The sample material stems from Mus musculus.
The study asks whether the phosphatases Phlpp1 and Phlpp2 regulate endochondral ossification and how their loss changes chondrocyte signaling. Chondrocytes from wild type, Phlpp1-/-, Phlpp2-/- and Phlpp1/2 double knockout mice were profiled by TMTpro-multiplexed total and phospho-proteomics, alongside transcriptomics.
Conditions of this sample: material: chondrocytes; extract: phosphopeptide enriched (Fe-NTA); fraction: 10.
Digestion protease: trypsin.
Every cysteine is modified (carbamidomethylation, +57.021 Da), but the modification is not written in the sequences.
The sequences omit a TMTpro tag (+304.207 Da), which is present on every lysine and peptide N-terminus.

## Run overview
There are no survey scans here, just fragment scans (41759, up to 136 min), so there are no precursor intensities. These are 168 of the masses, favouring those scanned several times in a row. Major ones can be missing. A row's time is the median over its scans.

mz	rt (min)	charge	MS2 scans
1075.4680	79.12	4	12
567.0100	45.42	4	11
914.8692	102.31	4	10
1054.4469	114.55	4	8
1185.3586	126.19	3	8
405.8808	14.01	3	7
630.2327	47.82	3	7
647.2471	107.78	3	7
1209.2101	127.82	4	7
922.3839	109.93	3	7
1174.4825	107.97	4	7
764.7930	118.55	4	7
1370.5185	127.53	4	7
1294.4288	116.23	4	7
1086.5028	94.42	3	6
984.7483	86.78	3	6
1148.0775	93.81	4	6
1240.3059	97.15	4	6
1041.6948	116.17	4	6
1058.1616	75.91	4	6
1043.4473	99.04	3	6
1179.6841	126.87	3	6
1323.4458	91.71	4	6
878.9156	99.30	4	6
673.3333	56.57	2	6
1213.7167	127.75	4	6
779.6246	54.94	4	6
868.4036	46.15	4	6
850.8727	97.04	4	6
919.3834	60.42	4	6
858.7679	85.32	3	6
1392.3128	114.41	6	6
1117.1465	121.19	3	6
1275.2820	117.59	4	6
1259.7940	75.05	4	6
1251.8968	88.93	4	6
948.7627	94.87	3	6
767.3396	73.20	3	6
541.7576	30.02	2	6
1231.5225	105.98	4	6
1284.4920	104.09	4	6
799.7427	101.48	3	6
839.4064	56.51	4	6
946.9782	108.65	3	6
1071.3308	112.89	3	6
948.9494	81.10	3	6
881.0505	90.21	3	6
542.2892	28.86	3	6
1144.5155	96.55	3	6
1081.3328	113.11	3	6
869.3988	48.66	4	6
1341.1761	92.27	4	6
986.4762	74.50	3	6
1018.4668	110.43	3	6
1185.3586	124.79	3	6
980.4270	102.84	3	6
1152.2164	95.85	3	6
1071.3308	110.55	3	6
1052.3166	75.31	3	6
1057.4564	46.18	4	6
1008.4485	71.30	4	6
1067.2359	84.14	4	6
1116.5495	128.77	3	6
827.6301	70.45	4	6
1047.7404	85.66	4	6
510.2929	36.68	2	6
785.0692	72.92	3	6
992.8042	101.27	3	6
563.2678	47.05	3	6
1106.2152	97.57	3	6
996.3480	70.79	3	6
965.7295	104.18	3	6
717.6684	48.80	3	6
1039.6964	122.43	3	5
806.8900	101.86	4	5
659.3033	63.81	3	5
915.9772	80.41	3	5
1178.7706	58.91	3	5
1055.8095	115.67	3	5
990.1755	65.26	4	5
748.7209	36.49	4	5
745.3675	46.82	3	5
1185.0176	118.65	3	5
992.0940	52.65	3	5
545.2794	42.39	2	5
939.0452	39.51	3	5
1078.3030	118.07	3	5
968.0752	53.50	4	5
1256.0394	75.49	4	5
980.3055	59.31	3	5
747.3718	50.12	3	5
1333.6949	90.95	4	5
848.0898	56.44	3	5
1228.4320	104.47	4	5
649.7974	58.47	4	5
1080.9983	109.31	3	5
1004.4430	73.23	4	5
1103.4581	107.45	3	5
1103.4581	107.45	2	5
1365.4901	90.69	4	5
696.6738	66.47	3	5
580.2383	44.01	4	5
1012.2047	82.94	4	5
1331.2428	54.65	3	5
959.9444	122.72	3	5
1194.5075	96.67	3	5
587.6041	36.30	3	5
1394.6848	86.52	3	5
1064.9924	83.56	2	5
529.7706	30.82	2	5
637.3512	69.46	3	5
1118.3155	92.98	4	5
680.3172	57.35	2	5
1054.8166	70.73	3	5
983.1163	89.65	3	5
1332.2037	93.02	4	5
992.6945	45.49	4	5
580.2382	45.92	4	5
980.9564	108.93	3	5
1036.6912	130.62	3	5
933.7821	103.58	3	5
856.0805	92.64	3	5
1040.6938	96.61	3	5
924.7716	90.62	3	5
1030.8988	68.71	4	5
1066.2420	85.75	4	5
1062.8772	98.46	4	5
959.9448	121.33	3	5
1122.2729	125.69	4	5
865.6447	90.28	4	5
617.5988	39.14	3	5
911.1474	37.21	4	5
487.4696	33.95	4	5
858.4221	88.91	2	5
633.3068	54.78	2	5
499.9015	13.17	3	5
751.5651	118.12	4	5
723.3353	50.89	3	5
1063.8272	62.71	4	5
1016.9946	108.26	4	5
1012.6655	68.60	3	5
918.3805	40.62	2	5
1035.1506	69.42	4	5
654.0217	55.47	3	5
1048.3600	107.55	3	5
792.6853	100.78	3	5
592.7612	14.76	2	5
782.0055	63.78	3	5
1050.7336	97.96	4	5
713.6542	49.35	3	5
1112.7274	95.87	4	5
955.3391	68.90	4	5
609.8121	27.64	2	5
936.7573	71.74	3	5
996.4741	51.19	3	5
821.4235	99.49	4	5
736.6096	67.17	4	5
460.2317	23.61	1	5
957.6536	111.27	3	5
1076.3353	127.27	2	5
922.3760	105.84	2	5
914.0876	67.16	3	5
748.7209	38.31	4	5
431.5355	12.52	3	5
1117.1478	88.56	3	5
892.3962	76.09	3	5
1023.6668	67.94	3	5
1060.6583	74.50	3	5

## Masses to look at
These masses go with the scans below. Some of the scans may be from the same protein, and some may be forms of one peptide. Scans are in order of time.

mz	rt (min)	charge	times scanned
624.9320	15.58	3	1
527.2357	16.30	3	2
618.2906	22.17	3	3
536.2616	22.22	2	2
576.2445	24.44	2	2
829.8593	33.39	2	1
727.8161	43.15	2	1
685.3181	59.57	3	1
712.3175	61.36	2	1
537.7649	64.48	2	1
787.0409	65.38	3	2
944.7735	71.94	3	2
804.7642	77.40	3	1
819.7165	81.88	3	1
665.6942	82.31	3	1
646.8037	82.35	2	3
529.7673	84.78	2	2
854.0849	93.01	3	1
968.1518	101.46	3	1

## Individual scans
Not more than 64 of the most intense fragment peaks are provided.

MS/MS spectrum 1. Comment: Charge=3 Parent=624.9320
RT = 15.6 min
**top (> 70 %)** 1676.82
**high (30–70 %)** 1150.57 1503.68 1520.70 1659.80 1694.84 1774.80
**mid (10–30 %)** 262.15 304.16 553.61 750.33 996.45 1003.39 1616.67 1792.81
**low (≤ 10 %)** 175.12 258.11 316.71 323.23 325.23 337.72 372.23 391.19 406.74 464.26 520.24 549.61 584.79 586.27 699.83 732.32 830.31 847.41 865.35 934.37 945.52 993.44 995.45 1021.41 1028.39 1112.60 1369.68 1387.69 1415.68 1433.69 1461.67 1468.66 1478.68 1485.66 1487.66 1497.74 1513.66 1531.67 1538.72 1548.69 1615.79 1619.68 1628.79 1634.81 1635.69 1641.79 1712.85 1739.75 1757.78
Fragment assignments:
y1 +R 175.12
y2 +S 262.15
y3 +E 391.19
y4 +E 520.24
y6 +TE 750.33
y7 +D 865.35
b3++ +GRR 337.72
y6-H2O 732.32
y8-H3PO4 934.37
b4-H3PO4++ 372.23
b10-H3PO4 1513.66
Leading candidate: GRRS(+79.97)S(+79.97)DTEEESR - very likely, 90%
Protein: Serine/Arginine-related protein 53 (Rsrc1, Q9DBU6)

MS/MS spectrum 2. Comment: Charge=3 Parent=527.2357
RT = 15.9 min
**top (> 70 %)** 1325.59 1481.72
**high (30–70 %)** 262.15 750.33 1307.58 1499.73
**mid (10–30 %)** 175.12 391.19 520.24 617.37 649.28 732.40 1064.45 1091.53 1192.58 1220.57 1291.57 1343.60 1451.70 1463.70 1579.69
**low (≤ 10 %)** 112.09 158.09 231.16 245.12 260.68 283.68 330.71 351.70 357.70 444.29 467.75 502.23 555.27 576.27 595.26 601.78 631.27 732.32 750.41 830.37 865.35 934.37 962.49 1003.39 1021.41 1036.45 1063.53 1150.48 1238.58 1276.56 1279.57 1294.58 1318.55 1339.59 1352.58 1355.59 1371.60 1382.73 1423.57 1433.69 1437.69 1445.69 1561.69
Relative to scan 1, this peptide measures about 293.09 Da lighter. Recurring here: scan 1's y1, y2, y3, y4, y6 and y7.
Fragment assignments:
y1 +R 175.12
y2 +S 262.15
y3 +E 391.19
y4 +E 520.24
y5 +E 649.28
y6 +T 750.33
y7 +D 865.35
b1++ +R 231.16
b4 +SS(+79.97)D 830.37
b7++ +TEE 595.26
b8 +E 1318.55
y1-NH3 158.09
y2-NH3 245.12
y4-H2O 502.23
y5-H2O 631.27
y6-H2O 732.32
y8-H3PO4 934.37
y9-H3PO4 1021.41
b3-H3PO4 617.37
b4-H3PO4 732.40
b6-H3PO4 962.49
b7-H3PO4 1091.53
b8-H3PO4 1220.57
parent 1579.69
immonium R-NH3 112.09
Leading candidate: RSS(+79.97)DTEEESR - likely, 70% or RS(+79.97)SDTEEESR - long shot, 25%
Protein: Serine/Arginine-related protein 53 (Rsrc1, Q9DBU6)

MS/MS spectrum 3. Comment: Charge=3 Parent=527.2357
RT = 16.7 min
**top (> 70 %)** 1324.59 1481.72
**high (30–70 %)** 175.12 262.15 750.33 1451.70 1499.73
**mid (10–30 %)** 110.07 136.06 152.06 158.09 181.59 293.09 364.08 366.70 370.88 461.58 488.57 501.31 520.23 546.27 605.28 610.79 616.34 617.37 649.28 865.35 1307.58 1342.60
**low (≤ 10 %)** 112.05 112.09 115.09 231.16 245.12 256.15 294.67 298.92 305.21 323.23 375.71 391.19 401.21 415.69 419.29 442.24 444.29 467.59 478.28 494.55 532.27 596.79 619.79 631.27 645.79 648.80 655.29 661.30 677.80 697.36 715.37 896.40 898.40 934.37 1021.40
Against scan 1, this peptide measures about 293.09 Da lighter. The peaks in common include that scan's y1, y2, y3, y4, y6 and y7.
Fragment assignments:
y1 +R 175.12
y2 +S 262.15
y3 +E 391.19
y4 +E 520.23
y5 +E 649.28
y6 +T 750.33
y7 +D 865.35
b1++ +R 231.16
b4++ +SS(+79.97)D 415.69
y1-NH3 158.09
y2-NH3 245.12
y5-H2O 631.27
y8-H3PO4 934.37
y9-H3PO4 1021.40
b3-H3PO4 617.37
b4-H3PO4++ 366.70
b7-H3PO4++ 546.27
b8-H3PO4++ 610.79
immonium R-NH3 112.09
whole tag 305.21
Leading candidate: RSS(+79.97)DTEEESR - likely, 80% or RS(+79.97)SDTEEESR - long shot, 20%
Protein: Serine/Arginine-related protein 53 (Rsrc1, Q9DBU6)

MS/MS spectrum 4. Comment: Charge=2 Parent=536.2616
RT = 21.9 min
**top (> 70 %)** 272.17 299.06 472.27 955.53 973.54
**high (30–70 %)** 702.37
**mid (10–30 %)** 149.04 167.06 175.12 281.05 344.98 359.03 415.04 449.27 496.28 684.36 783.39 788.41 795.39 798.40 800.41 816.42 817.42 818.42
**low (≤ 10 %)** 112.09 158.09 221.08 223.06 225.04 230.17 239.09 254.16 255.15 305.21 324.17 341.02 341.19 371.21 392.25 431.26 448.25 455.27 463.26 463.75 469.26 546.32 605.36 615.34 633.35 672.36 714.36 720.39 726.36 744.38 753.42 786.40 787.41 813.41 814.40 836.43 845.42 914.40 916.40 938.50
Fragment assignments:
y1 +R 175.12
y2 +P 272.17
b1 +S 392.25
b2 +G 449.27
b3 +P 546.32
b4 +S 633.35
y1-NH3 158.09
y2-H2O 254.16
y2-NH3 255.15
y3-H3PO4 341.19
b2-H2O 431.26
b4-H2O 615.34
b5-H3PO4 702.37
a4 605.36
immonium R-NH3 112.09
whole tag 305.21
Leading candidate: SGPSS(+79.97)PR - near certain, 99%
Protein: Pleckstrin homology domain-containing family H member 2 (Plekhh2, Q8C115)

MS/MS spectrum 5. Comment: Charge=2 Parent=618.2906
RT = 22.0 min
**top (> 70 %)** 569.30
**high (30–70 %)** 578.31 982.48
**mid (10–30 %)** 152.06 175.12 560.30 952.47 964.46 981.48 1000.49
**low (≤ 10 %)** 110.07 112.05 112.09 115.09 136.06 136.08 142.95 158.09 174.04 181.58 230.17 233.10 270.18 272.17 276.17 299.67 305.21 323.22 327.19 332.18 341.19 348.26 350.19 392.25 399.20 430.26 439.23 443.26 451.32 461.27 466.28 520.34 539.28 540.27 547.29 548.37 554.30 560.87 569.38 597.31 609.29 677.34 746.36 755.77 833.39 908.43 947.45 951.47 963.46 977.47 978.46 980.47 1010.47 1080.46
Fragment assignments:
y1 +R 175.12
y2 +T 276.17
y3 +Y 439.23
y4 +T 540.27
y5 +H 677.34
b1 +S 392.25
y1-NH3 158.09
y6-H3PO4 746.36
b2-H3PO4 461.27
b4-H3PO4++ 350.19
parent-H3PO4++ 569.30
parent-H2O++ 609.29
immonium H 110.07
immonium R-NH3 112.09
immonium Y 136.08
whole tag 305.21
Leading candidate: SS(+79.97)HTYTR - very likely, 95%
Protein: Filamin-C (Flnc, Q8VHX6)

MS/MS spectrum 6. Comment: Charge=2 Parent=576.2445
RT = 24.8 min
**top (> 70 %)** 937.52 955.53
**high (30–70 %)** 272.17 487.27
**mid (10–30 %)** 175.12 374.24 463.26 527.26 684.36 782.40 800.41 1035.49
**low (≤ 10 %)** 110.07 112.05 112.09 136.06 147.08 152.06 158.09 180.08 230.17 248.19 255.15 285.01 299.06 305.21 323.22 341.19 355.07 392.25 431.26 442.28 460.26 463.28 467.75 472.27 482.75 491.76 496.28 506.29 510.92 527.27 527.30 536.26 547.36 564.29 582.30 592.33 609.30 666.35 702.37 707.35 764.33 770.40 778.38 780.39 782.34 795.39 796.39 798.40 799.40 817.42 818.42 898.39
Fragment assignments:
y1 +R 175.12
y2 +P 272.17
y1-NH3 158.09
y2-NH3 255.15
y3-H3PO4 341.19
y6-H3PO4 582.30
b2-H3PO4 431.26
b5-H3PO4 782.34
parent-H3PO4++ 527.26
immonium R-NH3 112.09
whole tag 305.21
Leading candidate: S(+79.97)GPSS(+79.97)PR - very likely, 90% or SGPS(+79.97)S(+79.97)PR - long shot, 10%
Protein: Pleckstrin homology domain-containing family H member 2 (Plekhh2, Q8C115)

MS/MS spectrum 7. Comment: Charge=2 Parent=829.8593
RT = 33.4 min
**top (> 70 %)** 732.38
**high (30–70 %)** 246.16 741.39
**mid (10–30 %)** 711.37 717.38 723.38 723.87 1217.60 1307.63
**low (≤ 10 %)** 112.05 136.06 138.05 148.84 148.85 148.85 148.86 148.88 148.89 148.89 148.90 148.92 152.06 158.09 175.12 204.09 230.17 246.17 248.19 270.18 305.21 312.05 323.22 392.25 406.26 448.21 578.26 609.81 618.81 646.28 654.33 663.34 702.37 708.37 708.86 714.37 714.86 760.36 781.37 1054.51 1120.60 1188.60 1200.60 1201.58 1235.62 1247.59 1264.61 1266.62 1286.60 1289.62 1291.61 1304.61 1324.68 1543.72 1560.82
Fragment assignments:
y1 +R 175.12
y2 +A 246.16
y4 +SD 448.21
b1 +S 392.25
b3 +S(+79.97)S 646.28
y1-NH3 158.09
whole tag 305.21
Leading candidate: SS(+79.97)SRLS(+79.97)ESDAR - long shot, 30% or SSS(+79.97)RLS(+79.97)ESDAR - long shot, 25% or SS(+79.97)S(+79.97)RLSESDAR - long shot, 20%
Protein: Pleckstrin homology domain-containing family H member 2 (Plekhh2, Q8C115), if the peptide is right

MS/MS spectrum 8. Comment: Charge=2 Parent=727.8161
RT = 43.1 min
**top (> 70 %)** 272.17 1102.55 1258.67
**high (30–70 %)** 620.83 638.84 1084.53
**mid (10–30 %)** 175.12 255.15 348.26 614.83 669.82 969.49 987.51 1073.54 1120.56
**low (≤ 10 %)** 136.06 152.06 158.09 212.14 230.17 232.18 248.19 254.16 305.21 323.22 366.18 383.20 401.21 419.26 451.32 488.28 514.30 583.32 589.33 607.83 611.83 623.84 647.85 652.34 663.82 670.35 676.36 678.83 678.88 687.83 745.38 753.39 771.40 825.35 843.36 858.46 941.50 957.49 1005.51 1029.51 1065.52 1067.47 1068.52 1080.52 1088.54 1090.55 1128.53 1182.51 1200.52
Fragment assignments:
y1 +R 175.12
y2 +P 272.17
y3 +E 401.21
y4 +I 514.30
b1 +N 419.26
y1-NH3 158.09
y2-H2O 254.16
y2-NH3 255.15
y3-H2O 383.20
y5-H3PO4 583.32
y6-H3PO4 670.35
y7-H3PO4 771.40
b2-H3PO4 488.28
b3-H3PO4 589.33
b4-H3PO4 676.36
b5-H3PO4 843.36
parent-H3PO4++ 678.83
whole tag 305.21
Leading candidate: NS(+79.97)TSS(+79.97)IEPR - near certain, 98%
Protein: non-specific serine/threonine protein kinase (mKIAA0687, Q6ZQ68)

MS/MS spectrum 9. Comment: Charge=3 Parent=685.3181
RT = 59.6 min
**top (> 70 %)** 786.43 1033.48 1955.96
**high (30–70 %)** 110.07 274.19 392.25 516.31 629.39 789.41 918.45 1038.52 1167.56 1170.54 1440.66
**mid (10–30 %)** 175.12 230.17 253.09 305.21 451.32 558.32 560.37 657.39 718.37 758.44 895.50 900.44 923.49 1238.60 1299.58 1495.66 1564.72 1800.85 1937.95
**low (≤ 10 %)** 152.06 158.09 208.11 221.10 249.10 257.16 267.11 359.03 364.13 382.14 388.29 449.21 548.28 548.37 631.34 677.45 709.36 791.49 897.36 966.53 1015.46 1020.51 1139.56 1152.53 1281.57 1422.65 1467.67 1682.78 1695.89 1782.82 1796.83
Fragment assignments:
y1 +R 175.12
y2 +V 274.19
y4 +LE 516.31
y5 +D 631.34
y6 +S 718.37
y7 +A 789.41
y8 +E 918.45
y9 +D 1033.48
y10 +H 1170.54
y11 +E 1299.58
b1 +S 392.25
y1-NH3 158.09
y2-NH3 257.16
y8-H2O 900.44
y9-H2O 1015.46
y10-H2O 1152.53
y11-H2O 1281.57
y13-H3PO4 1467.67
y14-H3PO4 1564.72
b3-H3PO4 558.32
b4-H3PO4 657.39
b5-H3PO4 786.43
b6-H3PO4 923.49
b7-H3PO4 1038.52
b8-H3PO4 1167.56
b9-H3PO4 1238.60
b11-H3PO4 1440.66
b13-H3PO4 1682.78
int EH-H2O 249.10
int HD 253.09
int EH 267.11
int PS(+79.97)V 364.13
int EHD 382.14
immonium H 110.07
whole tag 305.21
Leading candidate: SPS(+79.97)VEHDEASDLEVR - near certain, 99%
Protein: Smoothelin-like protein 2 (Smtnl2, Q8CI12)

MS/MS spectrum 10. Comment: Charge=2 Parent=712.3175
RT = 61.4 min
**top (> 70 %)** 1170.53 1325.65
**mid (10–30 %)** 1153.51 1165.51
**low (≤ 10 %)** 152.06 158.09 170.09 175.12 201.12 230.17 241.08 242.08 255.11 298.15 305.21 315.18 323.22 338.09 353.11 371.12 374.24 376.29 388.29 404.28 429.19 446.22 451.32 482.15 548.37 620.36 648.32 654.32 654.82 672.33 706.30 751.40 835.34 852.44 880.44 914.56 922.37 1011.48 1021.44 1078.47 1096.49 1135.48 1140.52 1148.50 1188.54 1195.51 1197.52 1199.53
Fragment assignments:
y1 +R 175.12
b1 +V 404.28
b3 +SE 620.36
b4 +M 751.40
b5 +E 880.44
b6 +M 1011.48
y1-NH3 158.09
y3-H3PO4 315.18
y4-H3PO4 446.22
y6-H3PO4 706.30
y7-H3PO4 835.34
y8-H3PO4 922.37
a1 376.29
a5 852.44
whole tag 305.21
Leading candidate: VSEMEMAS(+79.97)R - near certain, 99%
Protein: Fibulin-2 (Fbln2, P37889)

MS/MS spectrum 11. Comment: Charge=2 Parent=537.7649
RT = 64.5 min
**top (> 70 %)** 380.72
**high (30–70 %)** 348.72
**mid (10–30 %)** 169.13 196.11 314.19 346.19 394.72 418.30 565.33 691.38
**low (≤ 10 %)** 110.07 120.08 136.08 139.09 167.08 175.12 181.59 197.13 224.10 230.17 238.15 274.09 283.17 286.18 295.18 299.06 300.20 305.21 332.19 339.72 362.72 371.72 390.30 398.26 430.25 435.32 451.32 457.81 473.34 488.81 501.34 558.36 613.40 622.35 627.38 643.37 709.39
Fragment assignments:
y3 +PVA 286.18
b1 +L 418.30
b2 +M(+15.99) 565.33
b3 +G 622.35
b2-CH4SO 501.34
b3-CH4SO 558.36
b4-H3PO4 691.38
a1 390.30
whole tag 305.21
Leading candidate: LM(+15.99)GS(+79.97)PVA - near certain, 99%
Protein: Serine/Arginine-related protein 53 (Rsrc1, Q9DBU6)

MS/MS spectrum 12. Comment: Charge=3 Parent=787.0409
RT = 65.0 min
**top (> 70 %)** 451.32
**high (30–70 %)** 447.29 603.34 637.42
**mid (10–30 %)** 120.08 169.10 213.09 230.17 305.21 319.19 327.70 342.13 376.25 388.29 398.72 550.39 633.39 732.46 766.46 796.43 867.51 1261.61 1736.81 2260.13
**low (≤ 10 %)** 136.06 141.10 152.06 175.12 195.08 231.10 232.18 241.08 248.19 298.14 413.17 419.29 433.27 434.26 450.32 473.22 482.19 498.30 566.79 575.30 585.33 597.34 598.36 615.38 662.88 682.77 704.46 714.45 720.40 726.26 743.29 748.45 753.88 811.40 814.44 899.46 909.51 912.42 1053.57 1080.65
Fragment assignments:
y1 +K 451.32
y2 +V 550.39
y3 +S 637.42
y4 +E 766.46
y5 +T 867.51
y5++ 434.26
y7 +GE 1053.57
b1 +A 376.25
b2 +A 447.29
b6 912.42
y4-H2O 748.45
y8-H2O++ 575.30
b4-H3PO4 603.34
b6-H3PO4 814.44
a2 419.29
int ET-H2O 213.09
int ET 231.10
whole tag 305.21
Leading candidate: AASS(+79.97)PNLS(+79.97)NGETESVK - very likely, 90% or AAS(+79.97)SPNLS(+79.97)NGETESVK - long shot, 5%
Protein: non-specific serine/threonine protein kinase (mKIAA0687, Q6ZQ68)

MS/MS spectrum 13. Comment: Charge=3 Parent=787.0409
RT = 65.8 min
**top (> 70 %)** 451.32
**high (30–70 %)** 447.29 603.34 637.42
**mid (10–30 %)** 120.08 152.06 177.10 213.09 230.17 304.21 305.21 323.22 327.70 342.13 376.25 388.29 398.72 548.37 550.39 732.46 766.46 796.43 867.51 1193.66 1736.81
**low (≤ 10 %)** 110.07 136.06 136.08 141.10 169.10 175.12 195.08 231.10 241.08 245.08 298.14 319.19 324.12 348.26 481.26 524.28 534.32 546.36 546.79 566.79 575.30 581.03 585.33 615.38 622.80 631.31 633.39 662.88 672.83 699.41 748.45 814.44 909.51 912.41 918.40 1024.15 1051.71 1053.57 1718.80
Same precursor as scan 12. The peaks in common include scan 12's b2, b6, y1, y2, y3, y4, y5 and y7.
Fragment assignments:
y1 +K 451.32
y2 +V 550.39
y3 +S 637.42
y4 +E 766.46
y5 +T 867.51
y7 +GE 1053.57
b1 +A 376.25
b2 +A 447.29
b3 +S 534.32
b6 +S(+79.97)PN 912.41
y4-H2O 748.45
y8-H2O++ 575.30
b4-H3PO4 603.34
b6-H3PO4 814.44
a1 348.26
int ET-H2O 213.09
int ET 231.10
whole tag 305.21
Leading candidate: AASS(+79.97)PNLS(+79.97)NGETESVK - near certain, 99%
Protein: non-specific serine/threonine protein kinase (mKIAA0687, Q6ZQ68)

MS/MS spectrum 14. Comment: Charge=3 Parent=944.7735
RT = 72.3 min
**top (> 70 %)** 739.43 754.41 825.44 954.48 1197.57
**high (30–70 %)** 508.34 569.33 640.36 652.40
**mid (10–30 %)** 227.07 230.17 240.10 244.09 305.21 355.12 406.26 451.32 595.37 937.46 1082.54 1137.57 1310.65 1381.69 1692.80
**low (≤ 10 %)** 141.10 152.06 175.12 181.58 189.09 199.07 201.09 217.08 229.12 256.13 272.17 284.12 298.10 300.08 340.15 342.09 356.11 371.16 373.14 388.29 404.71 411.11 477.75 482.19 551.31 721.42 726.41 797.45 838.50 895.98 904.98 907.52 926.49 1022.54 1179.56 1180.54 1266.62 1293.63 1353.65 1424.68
Fragment assignments:
y1 +K 451.32
y2 +G 508.34
y3 +S 595.37
y4 +G 652.40
y5 +S 739.43
y6 +V 838.50
b1 +T 406.26
b2 +Y 569.33
b3 +A 640.36
b4 +N 754.41
b5 +A 825.44
b6 +E 954.48
b7 +Q 1082.54
b8 +D 1197.57
b9 +L 1310.65
b10 +A 1381.69
y5-H2O 721.42
y7-H3PO4 907.52
y8-H3PO4 1022.54
y9-H3PO4 1137.57
y10-H3PO4 1266.62
y11-H3PO4 1353.65
y12-H3PO4 1424.68
b2-H2O 551.31
b6-NH3 937.46
b8-H2O 1179.56
b8-NH3 1180.54
b9-NH3 1293.63
a4 726.41
a5 797.45
a6 926.49
int SE-CO 189.09
int SE-H2O 199.07
int AE 201.09
int SE 217.08
int DL 229.12
int QD 244.09
int EQD-H2O 355.12
int EQD 373.14
whole tag 305.21
Leading candidate: TYANAEQDLASEDDS(+79.97)VSGSGK - near certain, 99%
Protein: Multidrug resistance-associated protein 1 (Abcc1, O35379)

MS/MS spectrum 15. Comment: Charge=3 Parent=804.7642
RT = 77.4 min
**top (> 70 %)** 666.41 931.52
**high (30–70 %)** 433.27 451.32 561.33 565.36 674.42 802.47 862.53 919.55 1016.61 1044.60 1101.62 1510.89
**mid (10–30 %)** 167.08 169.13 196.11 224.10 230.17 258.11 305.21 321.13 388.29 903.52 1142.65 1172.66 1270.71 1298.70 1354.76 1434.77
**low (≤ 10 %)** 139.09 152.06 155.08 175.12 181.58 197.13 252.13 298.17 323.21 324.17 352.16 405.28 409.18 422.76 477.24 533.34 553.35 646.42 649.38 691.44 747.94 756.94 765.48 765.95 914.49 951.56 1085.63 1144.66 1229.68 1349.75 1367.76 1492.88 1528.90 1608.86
Fragment assignments:
y1 +K 451.32
y2 +N 565.36
y3 +T 666.41
y4 +V 765.48
y5 +P 862.53
y6 +G 919.55
y7 +P 1016.61
b1 +Q 433.27
b2 +Q 561.33
b3 +L 674.42
b4 +Q 802.47
b5 +E 931.52
b6 +L 1044.60
b7 +G 1101.62
b8 +A 1172.66
b9 +G 1229.68
y3-NH3 649.38
y5-H2O++ 422.76
y8-H3PO4 1085.63
y9-H3PO4 1142.65
y11-H3PO4 1270.71
b5-NH3 914.49
b10-H3PO4 1298.70
a1 405.28
a2 533.34
a3 646.42
a5 903.52
a8 1144.66
int PG 155.08
int PV-CO 169.13
int PV 197.13
int QE 258.11
whole tag 305.21
Leading candidate: QQLQELGAGS(+79.97)PGPVTNK - near certain, 99%
Protein: AP-4 complex accessory subunit Tepsin (Tepsin, Q3U3N6)

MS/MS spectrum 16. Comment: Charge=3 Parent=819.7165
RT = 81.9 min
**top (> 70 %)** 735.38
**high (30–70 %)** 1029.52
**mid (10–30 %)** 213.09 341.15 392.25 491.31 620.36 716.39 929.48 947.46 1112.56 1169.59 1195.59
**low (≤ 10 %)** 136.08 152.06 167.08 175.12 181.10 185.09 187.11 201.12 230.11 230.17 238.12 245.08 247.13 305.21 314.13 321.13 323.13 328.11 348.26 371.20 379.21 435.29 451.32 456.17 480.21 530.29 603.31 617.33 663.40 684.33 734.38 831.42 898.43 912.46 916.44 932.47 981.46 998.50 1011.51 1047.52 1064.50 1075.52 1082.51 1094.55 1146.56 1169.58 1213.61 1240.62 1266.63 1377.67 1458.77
Fragment assignments:
y2 +DL 247.13
y5 +RDV 617.33
y6 +V 716.39
y7 +D 831.42
y8 +T 932.47
y9 +P 1029.52
b1 +S 392.25
b2 +V 491.31
b3 +E 620.36
b4 +D 735.38
b6 +PD 947.46
b7 +Q 1075.52
b8 +A 1146.56
y9-H2O 1011.51
y10-H3PO4 1112.56
y11-H3PO4 1213.61
a7 1047.52
int DP-CO 185.09
int DP 213.09
int ED 245.08
int PTD 314.13
int DPD 328.11
int PDQ 341.15
int DVR 371.20
int DPDQ 456.17
int PTDVRD 684.33
whole tag 305.21
Leading candidate: SVEDPDQATT(+79.97)PTDVRDVDL - very likely, 95%
Protein: G1/S-specific cyclin-D2 (Ccnd2, P30280)

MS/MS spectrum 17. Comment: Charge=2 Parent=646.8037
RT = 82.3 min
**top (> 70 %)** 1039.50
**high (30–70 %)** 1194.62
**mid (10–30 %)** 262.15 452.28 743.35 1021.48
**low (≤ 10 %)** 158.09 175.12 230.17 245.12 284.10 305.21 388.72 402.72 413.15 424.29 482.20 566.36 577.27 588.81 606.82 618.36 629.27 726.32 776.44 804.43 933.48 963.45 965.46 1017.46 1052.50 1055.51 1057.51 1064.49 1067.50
Fragment assignments:
y1 +R 175.12
y2 +S 262.15
y4 +WE 577.27
b1 +F 452.28
y1-NH3 158.09
y2-NH3 245.12
y6-H3PO4 743.35
b3-H3PO4 618.36
b4-H3PO4 804.43
b5-H3PO4 933.48
a1 424.29
whole tag 305.21
Leading candidate: FPS(+79.97)WESR - near certain, 99%
Protein: Pleckstrin homology domain-containing family H member 2 (Plekhh2, Q8C115) (or a close relative)

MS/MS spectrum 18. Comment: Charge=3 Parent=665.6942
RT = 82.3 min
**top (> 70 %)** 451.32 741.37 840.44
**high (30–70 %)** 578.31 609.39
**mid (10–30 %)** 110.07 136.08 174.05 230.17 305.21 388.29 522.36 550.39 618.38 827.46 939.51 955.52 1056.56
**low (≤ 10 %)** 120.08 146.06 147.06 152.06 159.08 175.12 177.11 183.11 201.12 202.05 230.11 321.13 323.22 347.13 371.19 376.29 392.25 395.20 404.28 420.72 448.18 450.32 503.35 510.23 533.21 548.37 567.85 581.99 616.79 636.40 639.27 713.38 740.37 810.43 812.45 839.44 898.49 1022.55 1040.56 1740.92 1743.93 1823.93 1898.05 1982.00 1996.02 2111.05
Fragment assignments:
y1 +K 451.32
y2 +A 522.36
y3 +S 609.39
y4 +W(+31.99) 827.46
y5 +A 898.49
y6 +G 955.52
y7 +T 1056.56
b1 +S 392.25
b3 +AD 578.31
b4 +Y 741.37
b5 +V 840.44
b6 +V 939.51
b7 +T 1040.56
y4-NH3 810.43
b7-H2O 1022.55
a4 713.38
a5 812.45
int TG 159.08
int VT-H2O 183.11
int VT 201.12
int TGA 230.11
int GAW(+31.99) 347.13
int TGAW(+31.99) 448.18
immonium Y 136.08
whole tag 305.21
Leading candidate: SADYVVTGAW(+31.99)SAK - very likely, 90%
Protein: Phosphoserine aminotransferase (Psat1, Q99K85)

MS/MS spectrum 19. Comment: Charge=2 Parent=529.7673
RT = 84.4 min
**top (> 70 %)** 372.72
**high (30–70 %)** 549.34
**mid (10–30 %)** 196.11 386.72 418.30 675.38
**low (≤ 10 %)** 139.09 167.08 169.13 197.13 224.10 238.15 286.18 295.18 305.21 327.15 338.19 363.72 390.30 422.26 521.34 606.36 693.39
Relative to scan 11, the neutral mass is about 16.00 Da lighter. The peaks in common include that scan's b1 and y3. Shifted by that mass: that scan's b2 to 549.34, b3 to 606.36.
Fragment assignments:
y3 +PVA 286.18
b1 +L 418.30
b2 +M 549.34
b3 +G 606.36
b4-H3PO4 675.38
a1 390.30
a2 521.34
whole tag 305.21
Leading candidate: LMGS(+79.97)PVA - near certain, 99%
Protein: Serine/Arginine-related protein 53 (Rsrc1, Q9DBU6)

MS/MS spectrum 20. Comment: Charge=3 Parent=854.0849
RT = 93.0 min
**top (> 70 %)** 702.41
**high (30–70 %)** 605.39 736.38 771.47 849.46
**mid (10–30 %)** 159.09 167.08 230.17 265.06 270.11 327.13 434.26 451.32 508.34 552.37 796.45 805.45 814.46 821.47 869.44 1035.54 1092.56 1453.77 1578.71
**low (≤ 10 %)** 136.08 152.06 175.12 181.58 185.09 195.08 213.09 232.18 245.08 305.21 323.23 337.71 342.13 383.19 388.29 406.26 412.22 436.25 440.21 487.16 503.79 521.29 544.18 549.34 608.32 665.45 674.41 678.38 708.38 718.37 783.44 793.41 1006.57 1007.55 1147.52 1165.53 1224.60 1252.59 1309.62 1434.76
Fragment assignments:
y1 +K 451.32
y2 +G 508.34
y3 +P 605.39
y5 +PS(+79.97) 869.44
b1 +E 434.26
b2 +S 521.29
b3 +S 608.32
b4 +Q 736.38
b5 +L 849.46
b6 +W 1035.54
b7 +G 1092.56
b8 +C 1252.59
b9 +G 1309.62
b12 +PGD 1578.71
y4-H3PO4 674.41
y4-H3PO4++ 337.71
y5-H3PO4 771.47
b4-H2O 718.37
a1 406.26
a4 708.38
a5 821.47
a6 1007.55
a8 1224.60
int PS(+79.97) 265.06
int PGD 270.11
int GPGD 327.13
int PGDL 383.19
immonium W 159.09
whole tag 305.21
Leading candidate: ESSQLWGCGPGDLPS(+79.97)PGK - near certain, 99%
Protein: Krueppel-like factor 6 (Klf6, O08584)

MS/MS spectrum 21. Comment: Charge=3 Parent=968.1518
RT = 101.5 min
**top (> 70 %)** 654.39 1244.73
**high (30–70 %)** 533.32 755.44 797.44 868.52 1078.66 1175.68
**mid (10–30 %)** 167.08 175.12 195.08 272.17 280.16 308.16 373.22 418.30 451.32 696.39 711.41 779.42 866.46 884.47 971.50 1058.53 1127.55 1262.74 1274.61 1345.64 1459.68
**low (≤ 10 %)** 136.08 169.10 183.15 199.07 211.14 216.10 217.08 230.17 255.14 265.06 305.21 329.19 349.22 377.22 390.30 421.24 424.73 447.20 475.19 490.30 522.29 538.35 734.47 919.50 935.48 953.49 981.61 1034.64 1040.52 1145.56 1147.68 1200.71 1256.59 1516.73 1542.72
Fragment assignments:
y1 +R 175.12
y2 +P 272.17
y3 +T 373.22
y6 +PAL 654.39
y7 +T 755.44
y8 +L 868.52
y9 +I 981.61
y10 +P 1078.66
b1 +L 418.30
b2 +D 533.32
b3 +Y 696.39
b4 +T 797.44
b5 +S 884.47
b6 +S 971.50
b7 +S 1058.53
b8 +S 1145.56
b9 +E 1274.61
b10 +A 1345.64
b11 +N 1459.68
y2-NH3 255.14
y11-H3PO4 1147.68
y12-H3PO4 1244.73
b4-H2O 779.42
b5-H2O 866.46
b6-H2O 953.49
b7-H2O 1040.52
b8-H2O 1127.55
b9-H2O 1256.59
b12-H2O 1542.72
a1 390.30
int PA 169.10
int PI-CO 183.15
int SE-H2O 199.07
int PI 211.14
int NT 216.10
int SE 217.08
int PS(+79.97) 265.06
int PS(+79.97)PI 475.19
immonium Y 136.08
whole tag 305.21
Leading candidate: LDYTSSSSEANTPS(+79.97)PILTPALTPR - very likely, 90% or LDYTSSSSEANT(+79.97)PSPILTPALTPR - long shot, 10%
Protein: Pleckstrin homology domain-containing family H member 2 (Plekhh2, Q8C115)

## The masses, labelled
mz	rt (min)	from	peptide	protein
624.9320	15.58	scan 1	GRRS(+79.97)S(+79.97)DTEEESR	Rsrc1
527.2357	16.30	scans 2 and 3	RSS(+79.97)DTEEESR (site uncertain)	Rsrc1
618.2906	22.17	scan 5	SS(+79.97)HTYTR	Flnc
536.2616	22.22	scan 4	SGPSS(+79.97)PR	Plekhh2
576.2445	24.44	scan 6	S(+79.97)GPSS(+79.97)PR (site uncertain)	Plekhh2
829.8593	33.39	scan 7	SS(+79.97)SRLS(+79.97)ESDAR (only a guess)	Plekhh2, if the peptide is right
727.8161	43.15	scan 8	NS(+79.97)TSS(+79.97)IEPR	non-specific serine/threonine protein kinase (Q6ZQ68)
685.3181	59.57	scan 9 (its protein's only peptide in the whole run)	SPS(+79.97)VEHDEASDLEVR	Smtnl2 (rests on one peptide)
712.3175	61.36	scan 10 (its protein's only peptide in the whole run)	VSEMEMAS(+79.97)R	Fbln2 (rests on one peptide)
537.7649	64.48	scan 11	LM(+15.99)GS(+79.97)PVA	Rsrc1
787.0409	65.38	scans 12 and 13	AASS(+79.97)PNLS(+79.97)NGETESVK	non-specific serine/threonine protein kinase (Q6ZQ68)
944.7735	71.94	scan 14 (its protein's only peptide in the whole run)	TYANAEQDLASEDDS(+79.97)VSGSGK	Abcc1 (rests on one peptide)
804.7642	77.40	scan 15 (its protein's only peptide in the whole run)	QQLQELGAGS(+79.97)PGPVTNK	Tepsin (rests on one peptide)
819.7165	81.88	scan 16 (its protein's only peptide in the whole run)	SVEDPDQATT(+79.97)PTDVRDVDL	Ccnd2 (rests on one peptide)
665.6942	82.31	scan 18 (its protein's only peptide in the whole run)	SADYVVTGAW(+31.99)SAK	Psat1 (rests on one peptide)
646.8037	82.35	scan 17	FPS(+79.97)WESR	Plekhh2 (or a close relative)
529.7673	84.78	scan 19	LMGS(+79.97)PVA	Rsrc1
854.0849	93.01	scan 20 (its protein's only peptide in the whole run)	ESSQLWGCGPGDLPS(+79.97)PGK	Klf6 (rests on one peptide)
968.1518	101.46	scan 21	LDYTSSSSEANTPS(+79.97)PILTPALTPR (site uncertain)	Plekhh2

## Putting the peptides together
- Scans 1, 2, 3, 11 and 19: 3 peptides of Serine/Arginine-related protein 53 (Rsrc1, Q9DBU6). These scans cover residues 2-13 and 328-334 of its 334 residues.
- Scans 4, 6, 17 and 21: 3 peptides of Pleckstrin homology domain-containing family H member 2 (Plekhh2, Q8C115). These scans cover residues 392-415, 546-552 and 644-650 of its 1491 residues. 1 of the peptides could also come from a close relative. Scan 7 may belong here too.
- Scans 8, 12 and 13: 2 peptides of non-specific serine/threonine protein kinase (mKIAA0687, Q6ZQ68). These scans cover residues 603-611 and 750-765 of its 1255 residues.